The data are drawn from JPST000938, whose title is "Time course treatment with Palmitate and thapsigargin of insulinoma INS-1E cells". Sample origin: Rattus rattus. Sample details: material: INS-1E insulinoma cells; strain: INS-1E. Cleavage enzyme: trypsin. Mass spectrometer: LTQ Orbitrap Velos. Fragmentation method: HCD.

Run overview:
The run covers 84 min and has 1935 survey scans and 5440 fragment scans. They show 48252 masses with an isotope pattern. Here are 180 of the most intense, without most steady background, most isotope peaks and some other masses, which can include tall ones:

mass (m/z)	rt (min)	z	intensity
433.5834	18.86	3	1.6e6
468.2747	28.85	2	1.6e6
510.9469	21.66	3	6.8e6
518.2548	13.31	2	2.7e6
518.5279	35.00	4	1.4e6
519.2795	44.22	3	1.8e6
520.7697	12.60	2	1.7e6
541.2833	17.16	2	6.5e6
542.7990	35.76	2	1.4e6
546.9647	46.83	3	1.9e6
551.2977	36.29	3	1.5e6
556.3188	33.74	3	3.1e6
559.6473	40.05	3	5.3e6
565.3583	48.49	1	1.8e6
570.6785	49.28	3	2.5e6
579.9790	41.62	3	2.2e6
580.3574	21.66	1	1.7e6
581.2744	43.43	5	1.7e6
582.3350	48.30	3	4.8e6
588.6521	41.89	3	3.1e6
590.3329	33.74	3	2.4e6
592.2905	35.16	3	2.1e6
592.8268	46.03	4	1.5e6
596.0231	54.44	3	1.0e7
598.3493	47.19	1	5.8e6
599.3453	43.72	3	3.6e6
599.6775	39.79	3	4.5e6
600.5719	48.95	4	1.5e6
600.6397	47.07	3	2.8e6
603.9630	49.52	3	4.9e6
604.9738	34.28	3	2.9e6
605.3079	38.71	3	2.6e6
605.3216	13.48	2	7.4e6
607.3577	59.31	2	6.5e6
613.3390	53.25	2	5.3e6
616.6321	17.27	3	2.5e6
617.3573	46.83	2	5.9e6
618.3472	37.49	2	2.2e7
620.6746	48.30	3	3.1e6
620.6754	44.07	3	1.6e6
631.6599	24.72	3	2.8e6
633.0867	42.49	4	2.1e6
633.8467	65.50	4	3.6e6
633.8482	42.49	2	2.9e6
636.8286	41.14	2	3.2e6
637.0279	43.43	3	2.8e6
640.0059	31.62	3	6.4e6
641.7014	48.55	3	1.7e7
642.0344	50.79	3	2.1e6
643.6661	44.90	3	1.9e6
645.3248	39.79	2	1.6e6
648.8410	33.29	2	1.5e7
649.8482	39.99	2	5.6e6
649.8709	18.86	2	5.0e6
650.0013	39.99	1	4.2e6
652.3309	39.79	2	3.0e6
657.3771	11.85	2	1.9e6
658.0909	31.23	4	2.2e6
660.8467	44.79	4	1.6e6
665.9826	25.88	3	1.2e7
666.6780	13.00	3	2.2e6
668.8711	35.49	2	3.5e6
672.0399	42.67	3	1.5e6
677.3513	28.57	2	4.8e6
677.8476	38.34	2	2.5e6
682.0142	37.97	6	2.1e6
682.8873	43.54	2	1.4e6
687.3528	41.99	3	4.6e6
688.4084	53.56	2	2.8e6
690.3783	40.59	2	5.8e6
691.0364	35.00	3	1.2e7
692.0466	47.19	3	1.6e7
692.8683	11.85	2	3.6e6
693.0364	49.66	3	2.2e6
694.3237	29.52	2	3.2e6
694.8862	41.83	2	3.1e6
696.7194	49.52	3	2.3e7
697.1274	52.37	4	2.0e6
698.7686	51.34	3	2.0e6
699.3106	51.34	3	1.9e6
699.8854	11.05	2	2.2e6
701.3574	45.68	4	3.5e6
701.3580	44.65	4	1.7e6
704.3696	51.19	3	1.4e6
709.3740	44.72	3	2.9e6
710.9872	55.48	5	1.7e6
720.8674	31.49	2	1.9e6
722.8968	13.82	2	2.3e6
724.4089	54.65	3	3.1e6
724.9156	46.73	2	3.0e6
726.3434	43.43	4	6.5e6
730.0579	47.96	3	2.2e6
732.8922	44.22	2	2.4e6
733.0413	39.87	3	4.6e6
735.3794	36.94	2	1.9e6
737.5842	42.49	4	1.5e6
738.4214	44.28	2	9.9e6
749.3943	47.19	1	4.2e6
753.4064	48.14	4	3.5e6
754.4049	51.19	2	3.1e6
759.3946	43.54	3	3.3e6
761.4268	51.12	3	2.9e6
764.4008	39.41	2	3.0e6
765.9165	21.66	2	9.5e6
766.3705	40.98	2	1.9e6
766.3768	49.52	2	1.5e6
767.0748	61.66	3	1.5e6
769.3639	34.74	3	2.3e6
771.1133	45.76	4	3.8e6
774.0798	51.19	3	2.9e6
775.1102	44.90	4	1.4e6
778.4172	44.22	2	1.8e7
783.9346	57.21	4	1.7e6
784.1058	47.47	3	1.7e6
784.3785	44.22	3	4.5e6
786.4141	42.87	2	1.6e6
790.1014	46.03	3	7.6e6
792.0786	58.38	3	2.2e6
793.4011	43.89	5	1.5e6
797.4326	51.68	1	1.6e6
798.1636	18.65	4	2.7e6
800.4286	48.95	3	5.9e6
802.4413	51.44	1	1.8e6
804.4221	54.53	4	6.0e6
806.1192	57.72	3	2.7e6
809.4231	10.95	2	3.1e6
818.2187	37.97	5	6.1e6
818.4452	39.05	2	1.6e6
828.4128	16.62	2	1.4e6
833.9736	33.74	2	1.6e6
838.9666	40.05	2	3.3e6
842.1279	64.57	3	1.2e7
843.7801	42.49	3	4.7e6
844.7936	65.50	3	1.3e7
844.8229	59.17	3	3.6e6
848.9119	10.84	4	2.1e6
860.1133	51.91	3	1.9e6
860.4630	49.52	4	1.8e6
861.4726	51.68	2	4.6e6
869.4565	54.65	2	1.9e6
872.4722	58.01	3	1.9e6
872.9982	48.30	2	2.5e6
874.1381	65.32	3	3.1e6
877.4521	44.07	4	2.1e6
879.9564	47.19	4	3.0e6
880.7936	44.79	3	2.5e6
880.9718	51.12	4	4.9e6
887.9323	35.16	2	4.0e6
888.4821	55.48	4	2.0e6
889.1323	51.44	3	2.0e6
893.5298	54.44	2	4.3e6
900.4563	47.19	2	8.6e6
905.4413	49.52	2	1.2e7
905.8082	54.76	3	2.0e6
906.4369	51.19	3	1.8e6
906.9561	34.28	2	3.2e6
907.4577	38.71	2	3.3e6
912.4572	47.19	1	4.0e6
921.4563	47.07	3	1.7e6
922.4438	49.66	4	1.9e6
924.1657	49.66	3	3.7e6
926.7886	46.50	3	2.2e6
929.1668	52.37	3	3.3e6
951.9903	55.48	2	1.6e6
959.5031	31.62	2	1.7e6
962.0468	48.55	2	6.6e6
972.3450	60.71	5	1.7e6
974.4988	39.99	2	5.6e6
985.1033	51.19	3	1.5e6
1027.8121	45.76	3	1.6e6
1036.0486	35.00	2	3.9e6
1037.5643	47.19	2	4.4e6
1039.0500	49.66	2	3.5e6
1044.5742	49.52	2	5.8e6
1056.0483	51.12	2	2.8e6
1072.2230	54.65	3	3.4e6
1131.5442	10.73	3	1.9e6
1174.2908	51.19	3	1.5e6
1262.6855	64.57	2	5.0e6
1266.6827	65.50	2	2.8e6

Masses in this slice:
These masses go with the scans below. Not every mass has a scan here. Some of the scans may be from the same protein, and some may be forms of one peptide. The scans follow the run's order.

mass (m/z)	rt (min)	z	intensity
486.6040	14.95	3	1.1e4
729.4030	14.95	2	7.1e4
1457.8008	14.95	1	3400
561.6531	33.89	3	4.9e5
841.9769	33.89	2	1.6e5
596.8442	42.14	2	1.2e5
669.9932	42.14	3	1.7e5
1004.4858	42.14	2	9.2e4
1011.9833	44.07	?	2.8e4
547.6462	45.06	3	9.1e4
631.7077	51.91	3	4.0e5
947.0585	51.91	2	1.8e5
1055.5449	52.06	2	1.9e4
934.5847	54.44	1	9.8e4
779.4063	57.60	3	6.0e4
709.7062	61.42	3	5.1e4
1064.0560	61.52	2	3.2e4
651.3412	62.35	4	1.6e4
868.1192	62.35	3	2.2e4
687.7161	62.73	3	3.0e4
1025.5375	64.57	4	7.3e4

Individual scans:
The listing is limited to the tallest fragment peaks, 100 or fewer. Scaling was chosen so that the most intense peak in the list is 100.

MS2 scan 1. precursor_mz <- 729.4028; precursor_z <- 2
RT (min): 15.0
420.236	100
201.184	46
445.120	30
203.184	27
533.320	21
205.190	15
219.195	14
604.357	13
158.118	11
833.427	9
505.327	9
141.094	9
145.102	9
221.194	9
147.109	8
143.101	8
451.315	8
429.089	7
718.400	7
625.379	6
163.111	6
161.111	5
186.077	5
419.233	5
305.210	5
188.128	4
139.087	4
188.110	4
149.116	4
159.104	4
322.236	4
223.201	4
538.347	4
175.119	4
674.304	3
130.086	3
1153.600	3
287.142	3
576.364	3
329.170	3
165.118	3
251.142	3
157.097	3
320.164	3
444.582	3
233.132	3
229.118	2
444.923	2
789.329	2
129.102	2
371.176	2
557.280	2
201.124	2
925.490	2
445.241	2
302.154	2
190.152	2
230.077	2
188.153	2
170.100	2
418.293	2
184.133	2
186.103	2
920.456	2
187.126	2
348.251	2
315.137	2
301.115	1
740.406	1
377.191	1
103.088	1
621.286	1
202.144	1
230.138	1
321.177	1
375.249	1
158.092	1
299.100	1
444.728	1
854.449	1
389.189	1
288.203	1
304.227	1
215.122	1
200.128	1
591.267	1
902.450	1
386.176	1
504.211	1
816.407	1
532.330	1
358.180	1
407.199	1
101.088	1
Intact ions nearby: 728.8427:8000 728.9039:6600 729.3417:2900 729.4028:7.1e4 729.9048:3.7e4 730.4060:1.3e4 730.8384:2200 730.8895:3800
Top candidate: [iTRAQ8plex]-DLANN[Deamidated]SSK[iTRAQ8plex]
Conf.: firm
Annotated peaks: 451.315 y1, 538.347 y2, 625.379 y3, 740.406 y4, 854.449 y5, 925.490 y6, 420.236 b1, 533.320 b2, 604.357 b3, 718.400 b4, 833.427 b5, 920.456 b6, 816.407 b5-NH3, 902.450 b6-H2O, 505.327 a2, 576.364 a3, 301.115 int(ANN[Deamidated]), 305.210 cleaved tag

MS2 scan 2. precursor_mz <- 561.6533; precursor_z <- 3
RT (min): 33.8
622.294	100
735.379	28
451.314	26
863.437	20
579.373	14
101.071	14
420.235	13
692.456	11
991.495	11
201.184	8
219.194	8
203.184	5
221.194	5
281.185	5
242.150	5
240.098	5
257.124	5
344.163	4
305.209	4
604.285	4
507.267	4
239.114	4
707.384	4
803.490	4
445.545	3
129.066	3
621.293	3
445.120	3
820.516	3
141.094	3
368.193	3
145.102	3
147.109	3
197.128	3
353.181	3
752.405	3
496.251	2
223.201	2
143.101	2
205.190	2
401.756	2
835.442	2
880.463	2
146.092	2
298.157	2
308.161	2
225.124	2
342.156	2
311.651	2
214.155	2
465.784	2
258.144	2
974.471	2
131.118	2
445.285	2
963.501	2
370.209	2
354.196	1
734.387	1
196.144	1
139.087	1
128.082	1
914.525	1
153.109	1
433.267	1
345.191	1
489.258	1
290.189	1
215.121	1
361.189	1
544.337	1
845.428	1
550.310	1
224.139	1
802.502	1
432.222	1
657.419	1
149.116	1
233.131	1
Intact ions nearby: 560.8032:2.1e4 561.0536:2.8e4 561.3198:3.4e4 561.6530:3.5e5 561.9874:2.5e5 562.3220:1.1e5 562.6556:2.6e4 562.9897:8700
Top candidate: [iTRAQ8plex]-DSDIQQLQK[iTRAQ8plex]
Conf.: firm
Annotated peaks: 451.314 y1, 579.373 y2, 290.189 y2++, 692.456 y3, 820.516 y4, 420.235 b1, 507.267 b2, 622.294 b3, 735.379 b4, 863.437 b5, 991.495 b6, 802.502 y4-H2O, 803.490 y4-NH3, 489.258 b2-H2O, 604.285 b3-H2O, 845.428 b5-H2O, 974.471 b6-NH3, 707.384 a4, 835.442 a5, 963.501 a6, 214.155 int(IQ-CO), 242.150 int(IQ), 257.124 int(QQ), 370.209 int(IQQ), 101.071 Imm-Q, 305.209 cleaved tag

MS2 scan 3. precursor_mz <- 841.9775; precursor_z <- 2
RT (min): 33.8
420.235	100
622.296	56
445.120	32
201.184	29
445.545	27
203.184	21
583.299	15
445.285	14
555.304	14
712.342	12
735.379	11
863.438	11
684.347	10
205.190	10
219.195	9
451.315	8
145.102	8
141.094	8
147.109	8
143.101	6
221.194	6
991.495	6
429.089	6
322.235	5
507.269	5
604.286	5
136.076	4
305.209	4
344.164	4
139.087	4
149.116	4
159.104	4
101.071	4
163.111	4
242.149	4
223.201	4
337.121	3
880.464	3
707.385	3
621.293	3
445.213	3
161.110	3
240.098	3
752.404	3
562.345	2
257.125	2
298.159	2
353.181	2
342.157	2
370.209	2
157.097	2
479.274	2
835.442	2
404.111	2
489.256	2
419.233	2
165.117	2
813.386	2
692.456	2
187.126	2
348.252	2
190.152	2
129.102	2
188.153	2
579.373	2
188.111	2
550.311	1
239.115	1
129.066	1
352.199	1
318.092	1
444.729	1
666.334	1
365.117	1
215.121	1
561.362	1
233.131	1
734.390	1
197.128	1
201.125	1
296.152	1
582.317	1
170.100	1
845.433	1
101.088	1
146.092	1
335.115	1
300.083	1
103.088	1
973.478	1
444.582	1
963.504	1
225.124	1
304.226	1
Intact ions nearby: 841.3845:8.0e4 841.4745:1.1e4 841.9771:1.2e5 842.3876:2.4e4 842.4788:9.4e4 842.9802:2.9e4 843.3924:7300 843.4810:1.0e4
The same neutral mass as scan 2, at another charge and at about the same time. Recurring here: scan 2's b2, b3, b4, b5, b6, y1, y2 and y3.
Top candidate: [iTRAQ8plex]-DSDIQQLQK[iTRAQ8plex]
Conf.: firm
Annotated peaks: 451.315 y1, 579.373 y2, 692.456 y3, 420.235 b1, 507.269 b2, 622.296 b3, 735.379 b4, 863.438 b5, 991.495 b6, 561.362 y2-H2O, 562.345 y2-NH3, 489.256 b2-H2O, 604.286 b3-H2O, 845.433 b5-H2O, 973.478 b6-H2O, 479.274 a2, 707.385 a4, 835.442 a5, 963.504 a6, 370.209 int(IQQ), 101.071 Imm-Q, 305.209 cleaved tag

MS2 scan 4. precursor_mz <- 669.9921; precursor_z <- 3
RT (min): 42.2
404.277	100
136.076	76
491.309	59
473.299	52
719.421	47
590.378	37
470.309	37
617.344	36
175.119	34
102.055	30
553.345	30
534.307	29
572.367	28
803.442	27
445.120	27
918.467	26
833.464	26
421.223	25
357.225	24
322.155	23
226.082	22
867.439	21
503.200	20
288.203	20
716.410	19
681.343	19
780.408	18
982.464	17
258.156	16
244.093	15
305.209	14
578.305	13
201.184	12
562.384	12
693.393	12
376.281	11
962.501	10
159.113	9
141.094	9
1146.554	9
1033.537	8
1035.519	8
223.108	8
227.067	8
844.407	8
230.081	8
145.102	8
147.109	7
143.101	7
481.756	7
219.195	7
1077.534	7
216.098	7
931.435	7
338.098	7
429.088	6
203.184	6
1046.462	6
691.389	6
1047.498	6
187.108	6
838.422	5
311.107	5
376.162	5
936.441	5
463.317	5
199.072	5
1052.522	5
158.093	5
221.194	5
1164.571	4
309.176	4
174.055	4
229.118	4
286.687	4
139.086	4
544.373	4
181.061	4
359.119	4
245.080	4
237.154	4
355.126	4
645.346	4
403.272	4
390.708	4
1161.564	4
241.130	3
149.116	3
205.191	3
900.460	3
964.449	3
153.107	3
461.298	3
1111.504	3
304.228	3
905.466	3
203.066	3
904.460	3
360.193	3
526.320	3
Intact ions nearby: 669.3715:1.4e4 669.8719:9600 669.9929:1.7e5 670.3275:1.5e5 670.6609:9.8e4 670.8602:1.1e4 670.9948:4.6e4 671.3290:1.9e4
Top candidate: [iTRAQ8plex]-VSVENEDSYM[Oxidation]LVM[Oxidation]R
Conf.: firm
Annotated peaks: 175.119 y1, 322.155 y2, 421.223 y3, 534.307 y4, 681.343 y5, 844.407 y6, 931.435 y7, 1046.462 y8, 404.277 b1, 491.309 b2, 590.378 b3, 719.421 b4, 833.464 b5, 962.501 b6, 1077.534 b7, 1164.571 b8, 158.093 y1-NH3, 258.156 y2-CH4SO, 357.225 y3-CH4SO, 470.309 y4-CH4SO, 617.344 y5-CH4SO, 780.408 y6-CH4SO, 867.439 y7-CH4SO, 982.464 y8-CH4SO, 1111.504 y9-CH4SO, 473.299 b2-H2O, 572.367 b3-H2O, 1146.554 b8-H2O, 376.281 a1, 463.317 a2, 562.384 a3, 159.113 int(SV-CO), 187.108 int(SV), 203.066 int(DS), 216.098 int(EN-CO), 226.082 int(EN-H2O), 227.067 int(ED-H2O), 229.118 int(VE), 244.093 int(EN), 245.080 int(ED), 311.107 int(YM[Oxidation]), 359.119 int(NED), 360.193 int(M[Oxidation]LV), 102.055 Imm-E, 136.076 Imm-Y, 305.209 cleaved tag

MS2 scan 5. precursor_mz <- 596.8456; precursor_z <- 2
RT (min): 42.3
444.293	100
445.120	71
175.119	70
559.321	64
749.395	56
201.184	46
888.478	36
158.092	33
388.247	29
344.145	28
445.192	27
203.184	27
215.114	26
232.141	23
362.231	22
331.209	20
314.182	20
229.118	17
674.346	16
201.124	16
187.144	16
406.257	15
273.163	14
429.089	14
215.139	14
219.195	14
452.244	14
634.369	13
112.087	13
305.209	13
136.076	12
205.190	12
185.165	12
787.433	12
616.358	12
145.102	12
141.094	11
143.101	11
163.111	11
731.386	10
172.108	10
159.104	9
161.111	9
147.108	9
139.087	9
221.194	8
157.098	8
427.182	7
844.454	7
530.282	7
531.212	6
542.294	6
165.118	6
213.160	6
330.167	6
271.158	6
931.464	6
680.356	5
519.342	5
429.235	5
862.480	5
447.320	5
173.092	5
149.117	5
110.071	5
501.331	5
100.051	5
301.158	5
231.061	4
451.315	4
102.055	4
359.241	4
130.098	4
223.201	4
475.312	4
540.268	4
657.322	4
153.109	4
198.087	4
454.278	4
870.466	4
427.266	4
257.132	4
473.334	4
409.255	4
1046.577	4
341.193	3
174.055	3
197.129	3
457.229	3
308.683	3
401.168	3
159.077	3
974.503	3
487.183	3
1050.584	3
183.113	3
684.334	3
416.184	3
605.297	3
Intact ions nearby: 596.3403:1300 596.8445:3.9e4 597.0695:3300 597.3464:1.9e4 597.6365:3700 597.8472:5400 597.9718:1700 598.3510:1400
Top candidate: [iTRAQ8plex]-TLDDIVGR
Conf.: firm
Annotated peaks: 175.119 y1, 232.141 y2, 331.209 y3, 444.293 y4, 559.321 y5, 674.346 y6, 787.433 y7, 406.257 b1, 519.342 b2, 634.369 b3, 749.395 b4, 862.480 b5, 158.092 y1-NH3, 215.114 y2-NH3, 314.182 y3-NH3, 427.266 y4-NH3, 542.294 y5-NH3, 271.158 y5-H2O++, 657.322 y6-NH3, 501.331 b2-H2O, 616.358 b3-H2O, 731.386 b4-H2O, 157.098 int(VG), 185.165 int(IV-CO), 201.124 int(LD-CO), 213.160 int(IV), 229.118 int(LD), 231.061 int(DD), 344.145 int(LDD), 457.229 int(LDDI), 112.087 Imm-R-NH3, 305.209 cleaved tag

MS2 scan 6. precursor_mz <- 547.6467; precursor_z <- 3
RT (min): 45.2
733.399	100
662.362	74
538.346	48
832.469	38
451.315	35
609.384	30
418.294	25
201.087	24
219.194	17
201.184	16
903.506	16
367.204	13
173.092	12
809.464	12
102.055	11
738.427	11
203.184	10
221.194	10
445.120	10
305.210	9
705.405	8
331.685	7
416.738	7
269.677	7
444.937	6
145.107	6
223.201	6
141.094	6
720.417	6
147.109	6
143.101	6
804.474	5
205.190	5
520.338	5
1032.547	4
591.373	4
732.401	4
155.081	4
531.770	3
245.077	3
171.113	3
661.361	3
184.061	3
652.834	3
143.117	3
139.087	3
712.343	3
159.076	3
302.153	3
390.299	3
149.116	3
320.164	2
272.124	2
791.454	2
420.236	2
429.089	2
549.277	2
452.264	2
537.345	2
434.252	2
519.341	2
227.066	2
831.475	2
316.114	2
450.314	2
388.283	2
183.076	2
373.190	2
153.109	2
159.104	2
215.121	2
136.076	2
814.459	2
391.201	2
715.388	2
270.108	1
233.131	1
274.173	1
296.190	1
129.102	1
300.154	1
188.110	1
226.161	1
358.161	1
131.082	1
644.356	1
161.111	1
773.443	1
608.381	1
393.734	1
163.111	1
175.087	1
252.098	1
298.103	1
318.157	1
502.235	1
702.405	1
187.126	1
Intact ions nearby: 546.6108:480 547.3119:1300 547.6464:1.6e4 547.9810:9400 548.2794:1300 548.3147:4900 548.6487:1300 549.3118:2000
Top candidate: [iTRAQ8plex]-LEDAVAEASK[iTRAQ8plex]
Conf.: firm
Annotated peaks: 451.315 y1, 226.161 y1++, 538.346 y2, 269.677 y2++, 609.384 y3, 738.427 y4, 809.464 y5, 418.294 b1, 662.362 b3, 733.399 b4, 832.469 b5, 903.506 b6, 1032.547 b7, 520.338 y2-H2O, 591.373 y3-H2O, 296.190 y3-H2O++, 720.417 y4-H2O, 791.454 y5-H2O, 644.356 b3-H2O, 715.388 b4-H2O, 814.459 b5-H2O, 390.299 a1, 519.341 a2, 705.405 a4, 804.474 a5, 131.082 int(AS-CO), 143.117 int(AV-CO), 159.076 int(AS), 171.113 int(AV), 173.092 int(AE-CO), 183.076 int(AE-H2O), 201.087 int(AE), 227.066 int(ED-H2O), 245.077 int(ED), 272.124 int(AEA), 298.103 int(EDA-H2O), 300.154 int(VAE), 316.114 int(EDA), 102.055 Imm-E, 305.210 cleaved tag

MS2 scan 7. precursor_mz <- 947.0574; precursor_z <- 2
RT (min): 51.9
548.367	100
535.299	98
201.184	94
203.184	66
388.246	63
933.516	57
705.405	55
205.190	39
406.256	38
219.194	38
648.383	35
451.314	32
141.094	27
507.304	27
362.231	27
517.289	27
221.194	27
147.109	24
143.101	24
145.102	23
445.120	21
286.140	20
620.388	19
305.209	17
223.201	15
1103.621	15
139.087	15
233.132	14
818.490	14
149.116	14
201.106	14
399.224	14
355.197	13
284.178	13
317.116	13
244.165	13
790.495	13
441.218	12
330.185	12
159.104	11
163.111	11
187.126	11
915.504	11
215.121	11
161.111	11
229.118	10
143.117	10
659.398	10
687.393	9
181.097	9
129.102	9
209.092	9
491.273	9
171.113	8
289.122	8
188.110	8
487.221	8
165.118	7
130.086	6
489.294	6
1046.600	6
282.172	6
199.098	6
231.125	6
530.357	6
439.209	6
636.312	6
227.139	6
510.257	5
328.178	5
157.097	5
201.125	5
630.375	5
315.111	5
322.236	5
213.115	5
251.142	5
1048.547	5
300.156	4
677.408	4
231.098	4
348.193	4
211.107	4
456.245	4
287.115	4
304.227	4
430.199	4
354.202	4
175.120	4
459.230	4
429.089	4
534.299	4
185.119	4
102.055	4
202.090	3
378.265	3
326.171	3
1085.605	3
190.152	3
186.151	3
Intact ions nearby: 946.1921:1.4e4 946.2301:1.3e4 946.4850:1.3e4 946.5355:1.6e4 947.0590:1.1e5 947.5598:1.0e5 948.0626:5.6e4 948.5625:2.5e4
Top candidate: [iTRAQ8plex]-TELGLDLGLEPK[iTRAQ8plex]
Conf.: firm
Annotated peaks: 451.314 y1, 548.367 y2, 677.408 y3, 790.495 y4, 406.256 b1, 535.299 b2, 648.383 b3, 705.405 b4, 818.490 b5, 933.516 b6, 1046.600 b7, 1103.621 b8, 530.357 y2-H2O, 659.398 y3-H2O, 517.289 b2-H2O, 630.375 b3-H2O, 687.393 b4-H2O, 915.504 b6-H2O, 1085.605 b8-H2O, 378.265 a1, 507.304 a2, 620.388 a3, 286.140 int(GLD), 300.156 int(ELG), 399.224 int(LGLD), 102.055 Imm-E, 305.209 cleaved tag

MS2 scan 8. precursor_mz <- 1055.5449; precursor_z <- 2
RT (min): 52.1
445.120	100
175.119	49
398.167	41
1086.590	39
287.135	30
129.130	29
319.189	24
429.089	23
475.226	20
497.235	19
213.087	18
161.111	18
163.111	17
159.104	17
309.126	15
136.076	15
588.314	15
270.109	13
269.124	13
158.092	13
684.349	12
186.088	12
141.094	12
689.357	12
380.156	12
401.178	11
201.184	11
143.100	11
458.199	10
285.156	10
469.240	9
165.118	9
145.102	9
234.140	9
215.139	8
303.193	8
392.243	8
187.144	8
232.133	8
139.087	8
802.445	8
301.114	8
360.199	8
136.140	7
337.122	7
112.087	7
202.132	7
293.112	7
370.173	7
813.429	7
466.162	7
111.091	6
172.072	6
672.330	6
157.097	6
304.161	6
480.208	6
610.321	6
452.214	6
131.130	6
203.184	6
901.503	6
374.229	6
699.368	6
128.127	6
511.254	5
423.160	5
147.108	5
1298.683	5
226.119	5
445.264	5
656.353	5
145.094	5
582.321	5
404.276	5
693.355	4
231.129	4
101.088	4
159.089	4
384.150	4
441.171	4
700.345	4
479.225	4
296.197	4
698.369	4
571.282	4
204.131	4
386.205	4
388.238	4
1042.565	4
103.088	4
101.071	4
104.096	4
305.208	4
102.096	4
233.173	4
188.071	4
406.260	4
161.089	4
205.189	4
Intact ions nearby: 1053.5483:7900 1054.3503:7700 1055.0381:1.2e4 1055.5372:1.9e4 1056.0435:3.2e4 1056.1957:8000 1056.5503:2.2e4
Top candidate: none found

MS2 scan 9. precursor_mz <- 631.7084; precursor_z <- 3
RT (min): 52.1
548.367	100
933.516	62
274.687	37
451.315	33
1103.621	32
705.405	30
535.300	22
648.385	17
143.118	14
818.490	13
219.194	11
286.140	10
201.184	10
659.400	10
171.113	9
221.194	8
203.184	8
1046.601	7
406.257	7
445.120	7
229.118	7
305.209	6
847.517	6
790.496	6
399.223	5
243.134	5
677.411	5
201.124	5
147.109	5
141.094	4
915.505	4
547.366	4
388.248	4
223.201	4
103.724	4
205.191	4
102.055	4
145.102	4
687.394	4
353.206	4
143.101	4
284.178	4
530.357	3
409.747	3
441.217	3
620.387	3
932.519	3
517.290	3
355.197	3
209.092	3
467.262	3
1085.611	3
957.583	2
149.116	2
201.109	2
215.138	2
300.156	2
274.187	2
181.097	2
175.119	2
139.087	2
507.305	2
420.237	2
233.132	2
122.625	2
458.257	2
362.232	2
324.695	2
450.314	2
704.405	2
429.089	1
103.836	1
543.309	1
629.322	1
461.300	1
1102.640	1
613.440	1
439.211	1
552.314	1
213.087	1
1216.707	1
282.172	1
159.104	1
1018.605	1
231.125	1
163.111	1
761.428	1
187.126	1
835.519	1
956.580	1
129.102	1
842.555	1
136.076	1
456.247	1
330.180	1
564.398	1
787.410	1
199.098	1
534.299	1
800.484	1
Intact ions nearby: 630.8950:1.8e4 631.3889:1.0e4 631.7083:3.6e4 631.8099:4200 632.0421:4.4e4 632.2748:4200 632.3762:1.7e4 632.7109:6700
The same neutral mass as scan 7, in a different charge state and at about the same time. The peaks in common include scan 7's b5, b6, b7, b8, y1, y2, y3 and y4.
Top candidate: [iTRAQ8plex]-TELGLDLGLEPK[iTRAQ8plex]
Conf.: firm
Annotated peaks: 451.315 y1, 548.367 y2, 274.687 y2++, 677.411 y3, 790.496 y4, 847.517 y5, 406.257 b1, 535.300 b2, 648.385 b3, 705.405 b4, 818.490 b5, 933.516 b6, 1046.601 b7, 1103.621 b8, 1216.707 b9, 530.357 y2-H2O, 659.400 y3-H2O, 517.290 b2-H2O, 687.394 b4-H2O, 800.484 b5-H2O, 915.505 b6-H2O, 1085.611 b8-H2O, 507.305 a2, 620.387 a3, 1018.605 a7, 143.118 int(LG-CO), 171.113 int(LG), 201.124 int(LD-CO), 215.138 int(EL-CO), 229.118 int(LD), 243.134 int(EL), 286.140 int(GLD), 300.156 int(ELG), 399.223 int(LGLD), 102.055 Imm-E, 305.209 cleaved tag

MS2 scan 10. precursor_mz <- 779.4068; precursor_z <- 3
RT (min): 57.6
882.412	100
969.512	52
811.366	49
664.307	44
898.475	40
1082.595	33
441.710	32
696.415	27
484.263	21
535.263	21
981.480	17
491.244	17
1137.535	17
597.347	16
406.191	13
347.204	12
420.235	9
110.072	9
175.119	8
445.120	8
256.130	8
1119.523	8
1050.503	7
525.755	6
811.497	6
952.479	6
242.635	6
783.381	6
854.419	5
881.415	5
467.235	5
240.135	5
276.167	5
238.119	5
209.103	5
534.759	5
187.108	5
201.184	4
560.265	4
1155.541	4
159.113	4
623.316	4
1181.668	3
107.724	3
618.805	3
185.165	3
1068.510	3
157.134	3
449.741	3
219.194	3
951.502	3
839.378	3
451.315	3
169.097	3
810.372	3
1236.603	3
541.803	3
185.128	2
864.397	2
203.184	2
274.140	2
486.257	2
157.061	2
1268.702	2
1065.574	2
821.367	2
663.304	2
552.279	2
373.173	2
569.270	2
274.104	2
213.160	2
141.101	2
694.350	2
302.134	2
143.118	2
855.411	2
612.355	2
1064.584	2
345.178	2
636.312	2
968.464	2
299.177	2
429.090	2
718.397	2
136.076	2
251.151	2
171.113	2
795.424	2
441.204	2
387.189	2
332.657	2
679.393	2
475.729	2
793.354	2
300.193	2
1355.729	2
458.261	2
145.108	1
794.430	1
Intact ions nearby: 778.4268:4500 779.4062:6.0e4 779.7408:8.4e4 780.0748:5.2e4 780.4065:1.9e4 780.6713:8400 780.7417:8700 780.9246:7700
Top candidate: [iTRAQ8plex]-DDEFAVSSVLASDVIHATR
Conf.: firm
Annotated peaks: 175.119 y1, 276.167 y2, 347.204 y3, 484.263 y4, 242.635 y4++, 597.347 y5, 299.177 y5++, 696.415 y6, 898.475 y8, 449.741 y8++, 969.512 y9, 1082.595 y10, 541.803 y10++, 1181.668 y11, 1268.702 y12, 1355.729 y13, 420.235 b1, 535.263 b2, 664.307 b3, 882.412 b5, 981.480 b6, 1068.510 b7, 1155.541 b8, 467.235 y4-NH3, 679.393 y6-NH3, 951.502 y9-H2O, 952.479 y9-NH3, 1064.584 y10-H2O, 1065.574 y10-NH3, 864.397 b5-H2O, 1050.503 b7-H2O, 1137.535 b8-H2O, 1236.603 b9-H2O, 636.312 a3, 854.419 a5, 143.118 int(AV-CO), 157.134 int(LA-CO), 159.113 int(VS-CO), 169.097 int(VS-H2O), 171.113 int(AV), 185.128 int(LA), 185.165 int(VL-CO), 187.108 int(VS), 209.103 int(HA), 213.160 int(VL), 251.151 int(IH), 256.130 int(VSS-H2O), 274.104 int(ASD), 274.140 int(VSS), 300.193 int(SVL), 302.134 int(SDV), 345.178 int(AVSS), 373.173 int(ASDV), 387.189 int(LASD), 110.072 Imm-H, 855.411 a5 13C

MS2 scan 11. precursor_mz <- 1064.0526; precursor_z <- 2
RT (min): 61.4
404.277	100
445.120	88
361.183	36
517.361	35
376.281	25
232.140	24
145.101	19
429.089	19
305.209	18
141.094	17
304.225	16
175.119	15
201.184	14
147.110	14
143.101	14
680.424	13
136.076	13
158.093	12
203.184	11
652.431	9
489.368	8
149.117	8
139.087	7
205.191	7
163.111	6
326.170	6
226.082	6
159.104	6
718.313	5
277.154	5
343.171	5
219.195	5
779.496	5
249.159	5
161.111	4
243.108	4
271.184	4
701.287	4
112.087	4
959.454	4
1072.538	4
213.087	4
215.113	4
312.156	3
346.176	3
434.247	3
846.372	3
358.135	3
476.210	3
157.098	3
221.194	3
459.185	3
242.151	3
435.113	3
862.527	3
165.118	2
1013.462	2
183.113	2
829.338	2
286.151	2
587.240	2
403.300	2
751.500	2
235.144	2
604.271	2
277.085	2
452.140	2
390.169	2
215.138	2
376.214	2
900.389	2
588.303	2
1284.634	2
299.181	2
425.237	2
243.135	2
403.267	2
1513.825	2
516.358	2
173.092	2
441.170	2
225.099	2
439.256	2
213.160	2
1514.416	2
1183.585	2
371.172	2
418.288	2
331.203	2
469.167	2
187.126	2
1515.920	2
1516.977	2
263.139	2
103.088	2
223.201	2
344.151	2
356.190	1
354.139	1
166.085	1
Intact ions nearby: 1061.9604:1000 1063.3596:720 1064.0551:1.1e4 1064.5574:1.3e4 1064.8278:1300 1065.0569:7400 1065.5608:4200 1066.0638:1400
Top candidate: [iTRAQ8plex]-VLYVM[Oxidation]ELLQNQDEGR
Conf.: firm
Annotated peaks: 175.119 y1, 232.140 y2, 361.183 y3, 476.210 y4, 604.271 y5, 718.313 y6, 846.372 y7, 959.454 y8, 1072.538 y9, 404.277 b1, 517.361 b2, 680.424 b3, 779.496 b4, 158.093 y1-NH3, 215.113 y2-NH3, 343.171 y3-H2O, 459.185 y4-NH3, 587.240 y5-NH3, 701.287 y6-NH3, 829.338 y7-NH3, 1284.634 y11-CH4SO, 862.527 b5-CH4SO, 489.368 a2, 652.431 a3, 751.500 a4, 215.138 int(EL-CO), 235.144 int(YV-CO), 242.151 int(LQ), 243.108 int(QN), 243.135 int(EL), 249.159 int(LY-CO), 263.139 int(YV), 277.085 int(M[Oxidation]E), 277.154 int(LY), 356.190 int(LQN), 358.135 int(NQD), 371.172 int(QNQ), 390.169 int(M[Oxidation]EL), 112.087 Imm-R-NH3, 136.076 Imm-Y, 305.209 cleaved tag

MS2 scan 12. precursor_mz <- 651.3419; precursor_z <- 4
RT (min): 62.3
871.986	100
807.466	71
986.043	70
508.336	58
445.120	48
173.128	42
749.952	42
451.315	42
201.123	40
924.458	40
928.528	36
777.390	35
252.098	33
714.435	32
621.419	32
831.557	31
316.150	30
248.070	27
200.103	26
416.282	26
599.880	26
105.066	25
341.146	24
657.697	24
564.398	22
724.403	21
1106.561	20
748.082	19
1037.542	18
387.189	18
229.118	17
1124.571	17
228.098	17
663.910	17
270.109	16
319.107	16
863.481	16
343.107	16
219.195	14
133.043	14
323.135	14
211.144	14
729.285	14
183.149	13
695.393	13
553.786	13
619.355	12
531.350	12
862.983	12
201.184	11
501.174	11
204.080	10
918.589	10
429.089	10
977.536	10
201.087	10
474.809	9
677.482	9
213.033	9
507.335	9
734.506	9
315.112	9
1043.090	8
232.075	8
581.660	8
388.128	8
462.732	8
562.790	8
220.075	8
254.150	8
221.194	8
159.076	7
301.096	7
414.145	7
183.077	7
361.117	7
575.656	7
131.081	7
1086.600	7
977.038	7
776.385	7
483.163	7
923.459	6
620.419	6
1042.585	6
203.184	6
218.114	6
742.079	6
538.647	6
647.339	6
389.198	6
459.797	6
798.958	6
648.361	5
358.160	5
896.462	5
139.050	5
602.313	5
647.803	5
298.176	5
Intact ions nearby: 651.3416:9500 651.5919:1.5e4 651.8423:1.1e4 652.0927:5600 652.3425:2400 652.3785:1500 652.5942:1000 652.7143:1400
Top candidate: [Acetyl]-ASC[Carbamidomethyl]ASIDIEDATQHLRDILK[iTRAQ8plex]
Conf.: firm
Annotated peaks: 451.315 y1, 564.398 y2, 677.482 y3, 474.809 y5++, 531.350 y6++, 599.880 y7++, 663.910 y8++, 714.435 y9++, 749.952 y10++, 807.466 y11++, 538.647 y11+++, 871.986 y12++, 581.660 y12+++, 928.528 y13++, 619.355 y13+++, 986.043 y14++, 657.697 y14+++, 1042.585 y15++, 695.393 y15+++, 724.403 y16+++, 748.082 y17+++, 201.087 b2, 361.117 b3, 798.958 y11-NH3++, 862.983 y12-H2O++, 863.481 y12-NH3++, 977.038 y14-H2O++, 977.536 y14-NH3++, 183.077 b2-H2O, 343.107 b3-H2O, 414.145 b4-H2O, 501.174 b5-H2O, 729.285 b7-H2O, 131.081 int(AS-CO), 159.076 int(AS), 173.128 int(SI-CO), 201.123 int(SI), 204.080 int(C[Carbamidomethyl]A-CO), 220.075 int(SC[Carbamidomethyl]-CO), 229.118 int(ID), 232.075 int(C[Carbamidomethyl]A), 248.070 int(SC[Carbamidomethyl]), 301.096 int(SC[Carbamidomethyl]A-H2O), 316.150 int(SID), 319.107 int(SC[Carbamidomethyl]A), 358.160 int(DIE), 387.189 int(ASID), 133.043 Imm-C(cam), 1043.090 y15++ 13C

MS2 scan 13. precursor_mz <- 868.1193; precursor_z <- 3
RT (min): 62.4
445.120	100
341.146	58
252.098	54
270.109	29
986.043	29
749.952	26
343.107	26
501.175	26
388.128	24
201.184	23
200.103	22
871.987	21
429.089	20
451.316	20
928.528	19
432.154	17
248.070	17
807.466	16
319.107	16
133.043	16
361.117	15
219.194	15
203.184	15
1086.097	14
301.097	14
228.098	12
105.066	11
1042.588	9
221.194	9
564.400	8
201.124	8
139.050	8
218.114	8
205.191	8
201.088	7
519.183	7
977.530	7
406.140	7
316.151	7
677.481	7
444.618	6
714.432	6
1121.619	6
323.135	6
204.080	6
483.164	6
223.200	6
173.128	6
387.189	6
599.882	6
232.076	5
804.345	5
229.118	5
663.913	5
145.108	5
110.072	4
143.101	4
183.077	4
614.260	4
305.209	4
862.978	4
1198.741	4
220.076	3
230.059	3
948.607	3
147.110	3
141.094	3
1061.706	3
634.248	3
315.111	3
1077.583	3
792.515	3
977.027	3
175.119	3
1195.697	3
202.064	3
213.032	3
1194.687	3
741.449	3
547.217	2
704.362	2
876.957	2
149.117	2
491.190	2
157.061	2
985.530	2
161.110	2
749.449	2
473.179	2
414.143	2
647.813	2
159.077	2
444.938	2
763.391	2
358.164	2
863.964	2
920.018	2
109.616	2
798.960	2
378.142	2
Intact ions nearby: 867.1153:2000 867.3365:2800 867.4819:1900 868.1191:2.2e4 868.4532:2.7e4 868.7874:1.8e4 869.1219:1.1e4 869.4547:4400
Same neutral mass as scan 12, in a different charge state and at about the same time. Shared peaks include scan 12's y8++, y9++, y10++, y11++, y12++, y13++, y14++ and y15++.
Top candidate: [Acetyl]-ASC[Carbamidomethyl]ASIDIEDATQHLRDILK[iTRAQ8plex]
Conf.: firm
Annotated peaks: 451.316 y1, 564.400 y2, 677.481 y3, 792.515 y4, 948.607 y5, 1061.706 y6, 1198.741 y7, 599.882 y7++, 663.913 y8++, 714.432 y9++, 749.952 y10++, 807.466 y11++, 871.987 y12++, 928.528 y13++, 986.043 y14++, 1042.588 y15++, 1086.097 y16++, 1121.619 y17++, 201.088 b2, 361.117 b3, 432.154 b4, 519.183 b5, 741.449 y10-NH3++, 798.960 y11-NH3++, 862.978 y12-H2O++, 920.018 y13-NH3++, 977.027 y14-H2O++, 977.530 y14-NH3++, 1077.583 y16-NH3++, 183.077 b2-H2O, 343.107 b3-H2O, 414.143 b4-H2O, 501.175 b5-H2O, 614.260 b6-H2O, 491.190 a5, 301.097 int(SC[Carbamidomethyl]A-H2O), 316.151 int(SID), 319.107 int(SC[Carbamidomethyl]A), 358.164 int(DIE), 387.189 int(ASID), 406.140 int(SC[Carbamidomethyl]AS), 110.072 Imm-H, 133.043 Imm-C(cam), 305.209 cleaved tag

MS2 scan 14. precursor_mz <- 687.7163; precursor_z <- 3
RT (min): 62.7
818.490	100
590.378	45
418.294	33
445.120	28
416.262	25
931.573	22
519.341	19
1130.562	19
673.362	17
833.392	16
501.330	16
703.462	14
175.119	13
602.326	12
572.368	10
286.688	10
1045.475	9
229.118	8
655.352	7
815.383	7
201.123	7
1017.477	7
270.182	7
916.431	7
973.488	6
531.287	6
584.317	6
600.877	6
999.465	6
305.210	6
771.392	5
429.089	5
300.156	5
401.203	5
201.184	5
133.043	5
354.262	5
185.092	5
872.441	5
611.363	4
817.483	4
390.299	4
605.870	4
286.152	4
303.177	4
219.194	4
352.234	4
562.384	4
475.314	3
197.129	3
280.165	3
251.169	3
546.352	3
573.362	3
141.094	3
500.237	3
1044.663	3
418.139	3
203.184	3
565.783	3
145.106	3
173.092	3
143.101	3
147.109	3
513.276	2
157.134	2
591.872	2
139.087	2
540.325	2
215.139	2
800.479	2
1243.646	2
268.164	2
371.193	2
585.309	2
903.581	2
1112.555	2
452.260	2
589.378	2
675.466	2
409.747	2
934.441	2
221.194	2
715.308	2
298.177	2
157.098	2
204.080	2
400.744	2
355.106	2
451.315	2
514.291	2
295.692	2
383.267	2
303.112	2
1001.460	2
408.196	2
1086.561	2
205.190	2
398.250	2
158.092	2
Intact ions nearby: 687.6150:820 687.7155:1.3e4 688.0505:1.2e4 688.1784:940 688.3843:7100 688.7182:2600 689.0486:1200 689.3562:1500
Top candidate: [iTRAQ8plex]-LTAIDILTT[Dehydrated]C[Carbamidomethyl]AADIQR
Conf.: tentative
Next best: [iTRAQ8plex]-LTAIDILT[Dehydrated]TC[Carbamidomethyl]AADIQR [speculative]
The peaks do not settle the modification site.
Annotated peaks (first sequence): 175.119 y1, 303.177 y2, 416.262 y3, 531.287 y4, 602.326 y5, 673.362 y6, 833.392 y7, 916.431 y8, 1017.477 y9, 1130.562 y10, 565.783 y10++, 1243.646 y11, 418.294 b1, 519.341 b2, 590.378 b3, 703.462 b4, 818.490 b5, 931.573 b6, 1044.663 b7, 158.092 y1-NH3, 286.152 y2-NH3, 398.250 y3-H2O, 513.276 y4-H2O, 584.317 y5-H2O, 655.352 y6-H2O, 815.383 y7-H2O, 408.196 y7-H2O++, 999.465 y9-H2O, 500.237 y9-H2O++, 1112.555 y10-H2O, 501.330 b2-H2O, 572.368 b3-H2O, 800.479 b5-H2O, 390.299 a1, 562.384 a3, 675.466 a4, 903.581 a6, 157.098 int(TT[Dehydrated]-CO), 173.092 int(TA), 185.092 int(TT[Dehydrated]), 197.129 int(LT-H2O), 201.123 int(ID-CO), 215.139 int(LT), 229.118 int(ID), 280.165 int(LTT[Dehydrated]-H2O), 298.177 int(LTT[Dehydrated]), 300.156 int(AID), 303.112 int(C[Carbamidomethyl]AA), 371.193 int(AADI), 401.203 int(TAID), 418.139 int(C[Carbamidomethyl]AAD), 133.043 Imm-C(cam), 305.210 cleaved tag, 573.362 b3-H2O 13C

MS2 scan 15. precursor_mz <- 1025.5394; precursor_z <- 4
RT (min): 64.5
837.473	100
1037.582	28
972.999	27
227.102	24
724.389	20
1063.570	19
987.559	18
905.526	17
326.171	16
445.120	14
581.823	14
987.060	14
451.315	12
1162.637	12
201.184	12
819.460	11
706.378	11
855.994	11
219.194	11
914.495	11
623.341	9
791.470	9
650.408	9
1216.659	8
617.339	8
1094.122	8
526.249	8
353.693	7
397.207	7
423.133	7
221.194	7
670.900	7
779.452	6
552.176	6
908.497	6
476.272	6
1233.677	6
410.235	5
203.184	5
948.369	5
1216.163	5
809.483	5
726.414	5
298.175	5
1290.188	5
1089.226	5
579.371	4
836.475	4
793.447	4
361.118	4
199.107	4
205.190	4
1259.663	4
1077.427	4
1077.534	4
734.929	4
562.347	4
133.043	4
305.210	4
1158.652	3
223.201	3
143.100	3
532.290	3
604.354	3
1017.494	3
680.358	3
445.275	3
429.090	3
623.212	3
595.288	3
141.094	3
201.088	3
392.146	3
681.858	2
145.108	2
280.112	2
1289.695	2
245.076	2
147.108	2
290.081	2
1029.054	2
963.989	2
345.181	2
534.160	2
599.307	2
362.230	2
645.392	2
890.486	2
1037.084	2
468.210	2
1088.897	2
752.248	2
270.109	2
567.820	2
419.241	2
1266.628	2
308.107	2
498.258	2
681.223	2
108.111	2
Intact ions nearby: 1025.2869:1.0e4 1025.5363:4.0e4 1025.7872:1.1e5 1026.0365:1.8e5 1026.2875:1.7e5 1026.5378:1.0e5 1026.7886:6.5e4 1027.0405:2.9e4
Top candidate: unknown

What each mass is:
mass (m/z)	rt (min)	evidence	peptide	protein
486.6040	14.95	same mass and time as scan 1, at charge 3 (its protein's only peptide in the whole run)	[iTRAQ8plex]-DLANN[Deamidated]SSK[iTRAQ8plex]	Hadha (rests on one peptide)
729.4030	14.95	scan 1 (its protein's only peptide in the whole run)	[iTRAQ8plex]-DLANN[Deamidated]SSK[iTRAQ8plex]	Hadha (rests on one peptide)
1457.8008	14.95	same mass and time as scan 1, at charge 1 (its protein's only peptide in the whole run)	[iTRAQ8plex]-DLANN[Deamidated]SSK[iTRAQ8plex]	Hadha (rests on one peptide)
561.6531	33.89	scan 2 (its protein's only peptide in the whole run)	[iTRAQ8plex]-DSDIQQLQK[iTRAQ8plex]	Med4 (rests on one peptide)
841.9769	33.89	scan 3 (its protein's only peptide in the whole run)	[iTRAQ8plex]-DSDIQQLQK[iTRAQ8plex]	Med4 (rests on one peptide)
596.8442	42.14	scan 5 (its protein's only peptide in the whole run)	[iTRAQ8plex]-TLDDIVGR	Dst (rests on one peptide)
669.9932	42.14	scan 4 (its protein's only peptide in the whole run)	[iTRAQ8plex]-VSVENEDSYM[Oxidation]LVM[Oxidation]R	Pip4k2c (rests on one peptide)
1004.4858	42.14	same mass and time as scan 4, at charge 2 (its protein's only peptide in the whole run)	[iTRAQ8plex]-VSVENEDSYM[Oxidation]LVM[Oxidation]R	Pip4k2c (rests on one peptide)
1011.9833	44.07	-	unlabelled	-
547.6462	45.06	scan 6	[iTRAQ8plex]-LEDAVAEASK[iTRAQ8plex]	Cdc42bpb
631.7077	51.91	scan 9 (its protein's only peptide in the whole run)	[iTRAQ8plex]-TELGLDLGLEPK[iTRAQ8plex]	Mtdh (rests on one peptide)
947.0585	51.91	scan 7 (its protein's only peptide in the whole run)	[iTRAQ8plex]-TELGLDLGLEPK[iTRAQ8plex]	Mtdh (rests on one peptide)
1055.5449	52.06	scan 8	unlabelled	-
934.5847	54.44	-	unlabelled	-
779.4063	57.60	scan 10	[iTRAQ8plex]-DDEFAVSSVLASDVIHATR	Cdc42bpb
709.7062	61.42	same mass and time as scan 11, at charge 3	[iTRAQ8plex]-VLYVM[Oxidation]ELLQNQDEGR	Edc4
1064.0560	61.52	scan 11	[iTRAQ8plex]-VLYVM[Oxidation]ELLQNQDEGR	Edc4
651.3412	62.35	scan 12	[Acetyl]-ASC[Carbamidomethyl]ASIDIEDATQHLRDILK[iTRAQ8plex]	Edc4
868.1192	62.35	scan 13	[Acetyl]-ASC[Carbamidomethyl]ASIDIEDATQHLRDILK[iTRAQ8plex]	Edc4
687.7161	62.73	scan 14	[iTRAQ8plex]-LTAIDILTT[Dehydrated]C[Carbamidomethyl]AADIQR (site uncertain)	Snrnp200
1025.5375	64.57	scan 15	unlabelled	-

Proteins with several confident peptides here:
- Scans 6 and 10: 2 peptides of Serine/threonine-protein kinase MRCK beta (Cdc42bpb, Q7TT49, Rattus norvegicus). These scans cover residues 633-642 and 1152-1170 of its 1713 residues.
- Scans 11, 12 and 13: 2 peptides of Enhancer of mRNA-decapping protein 4 (Edc4, Q3ZAV8, Rattus norvegicus). These scans cover residues 2-21 and 430-444 of its 1407 residues.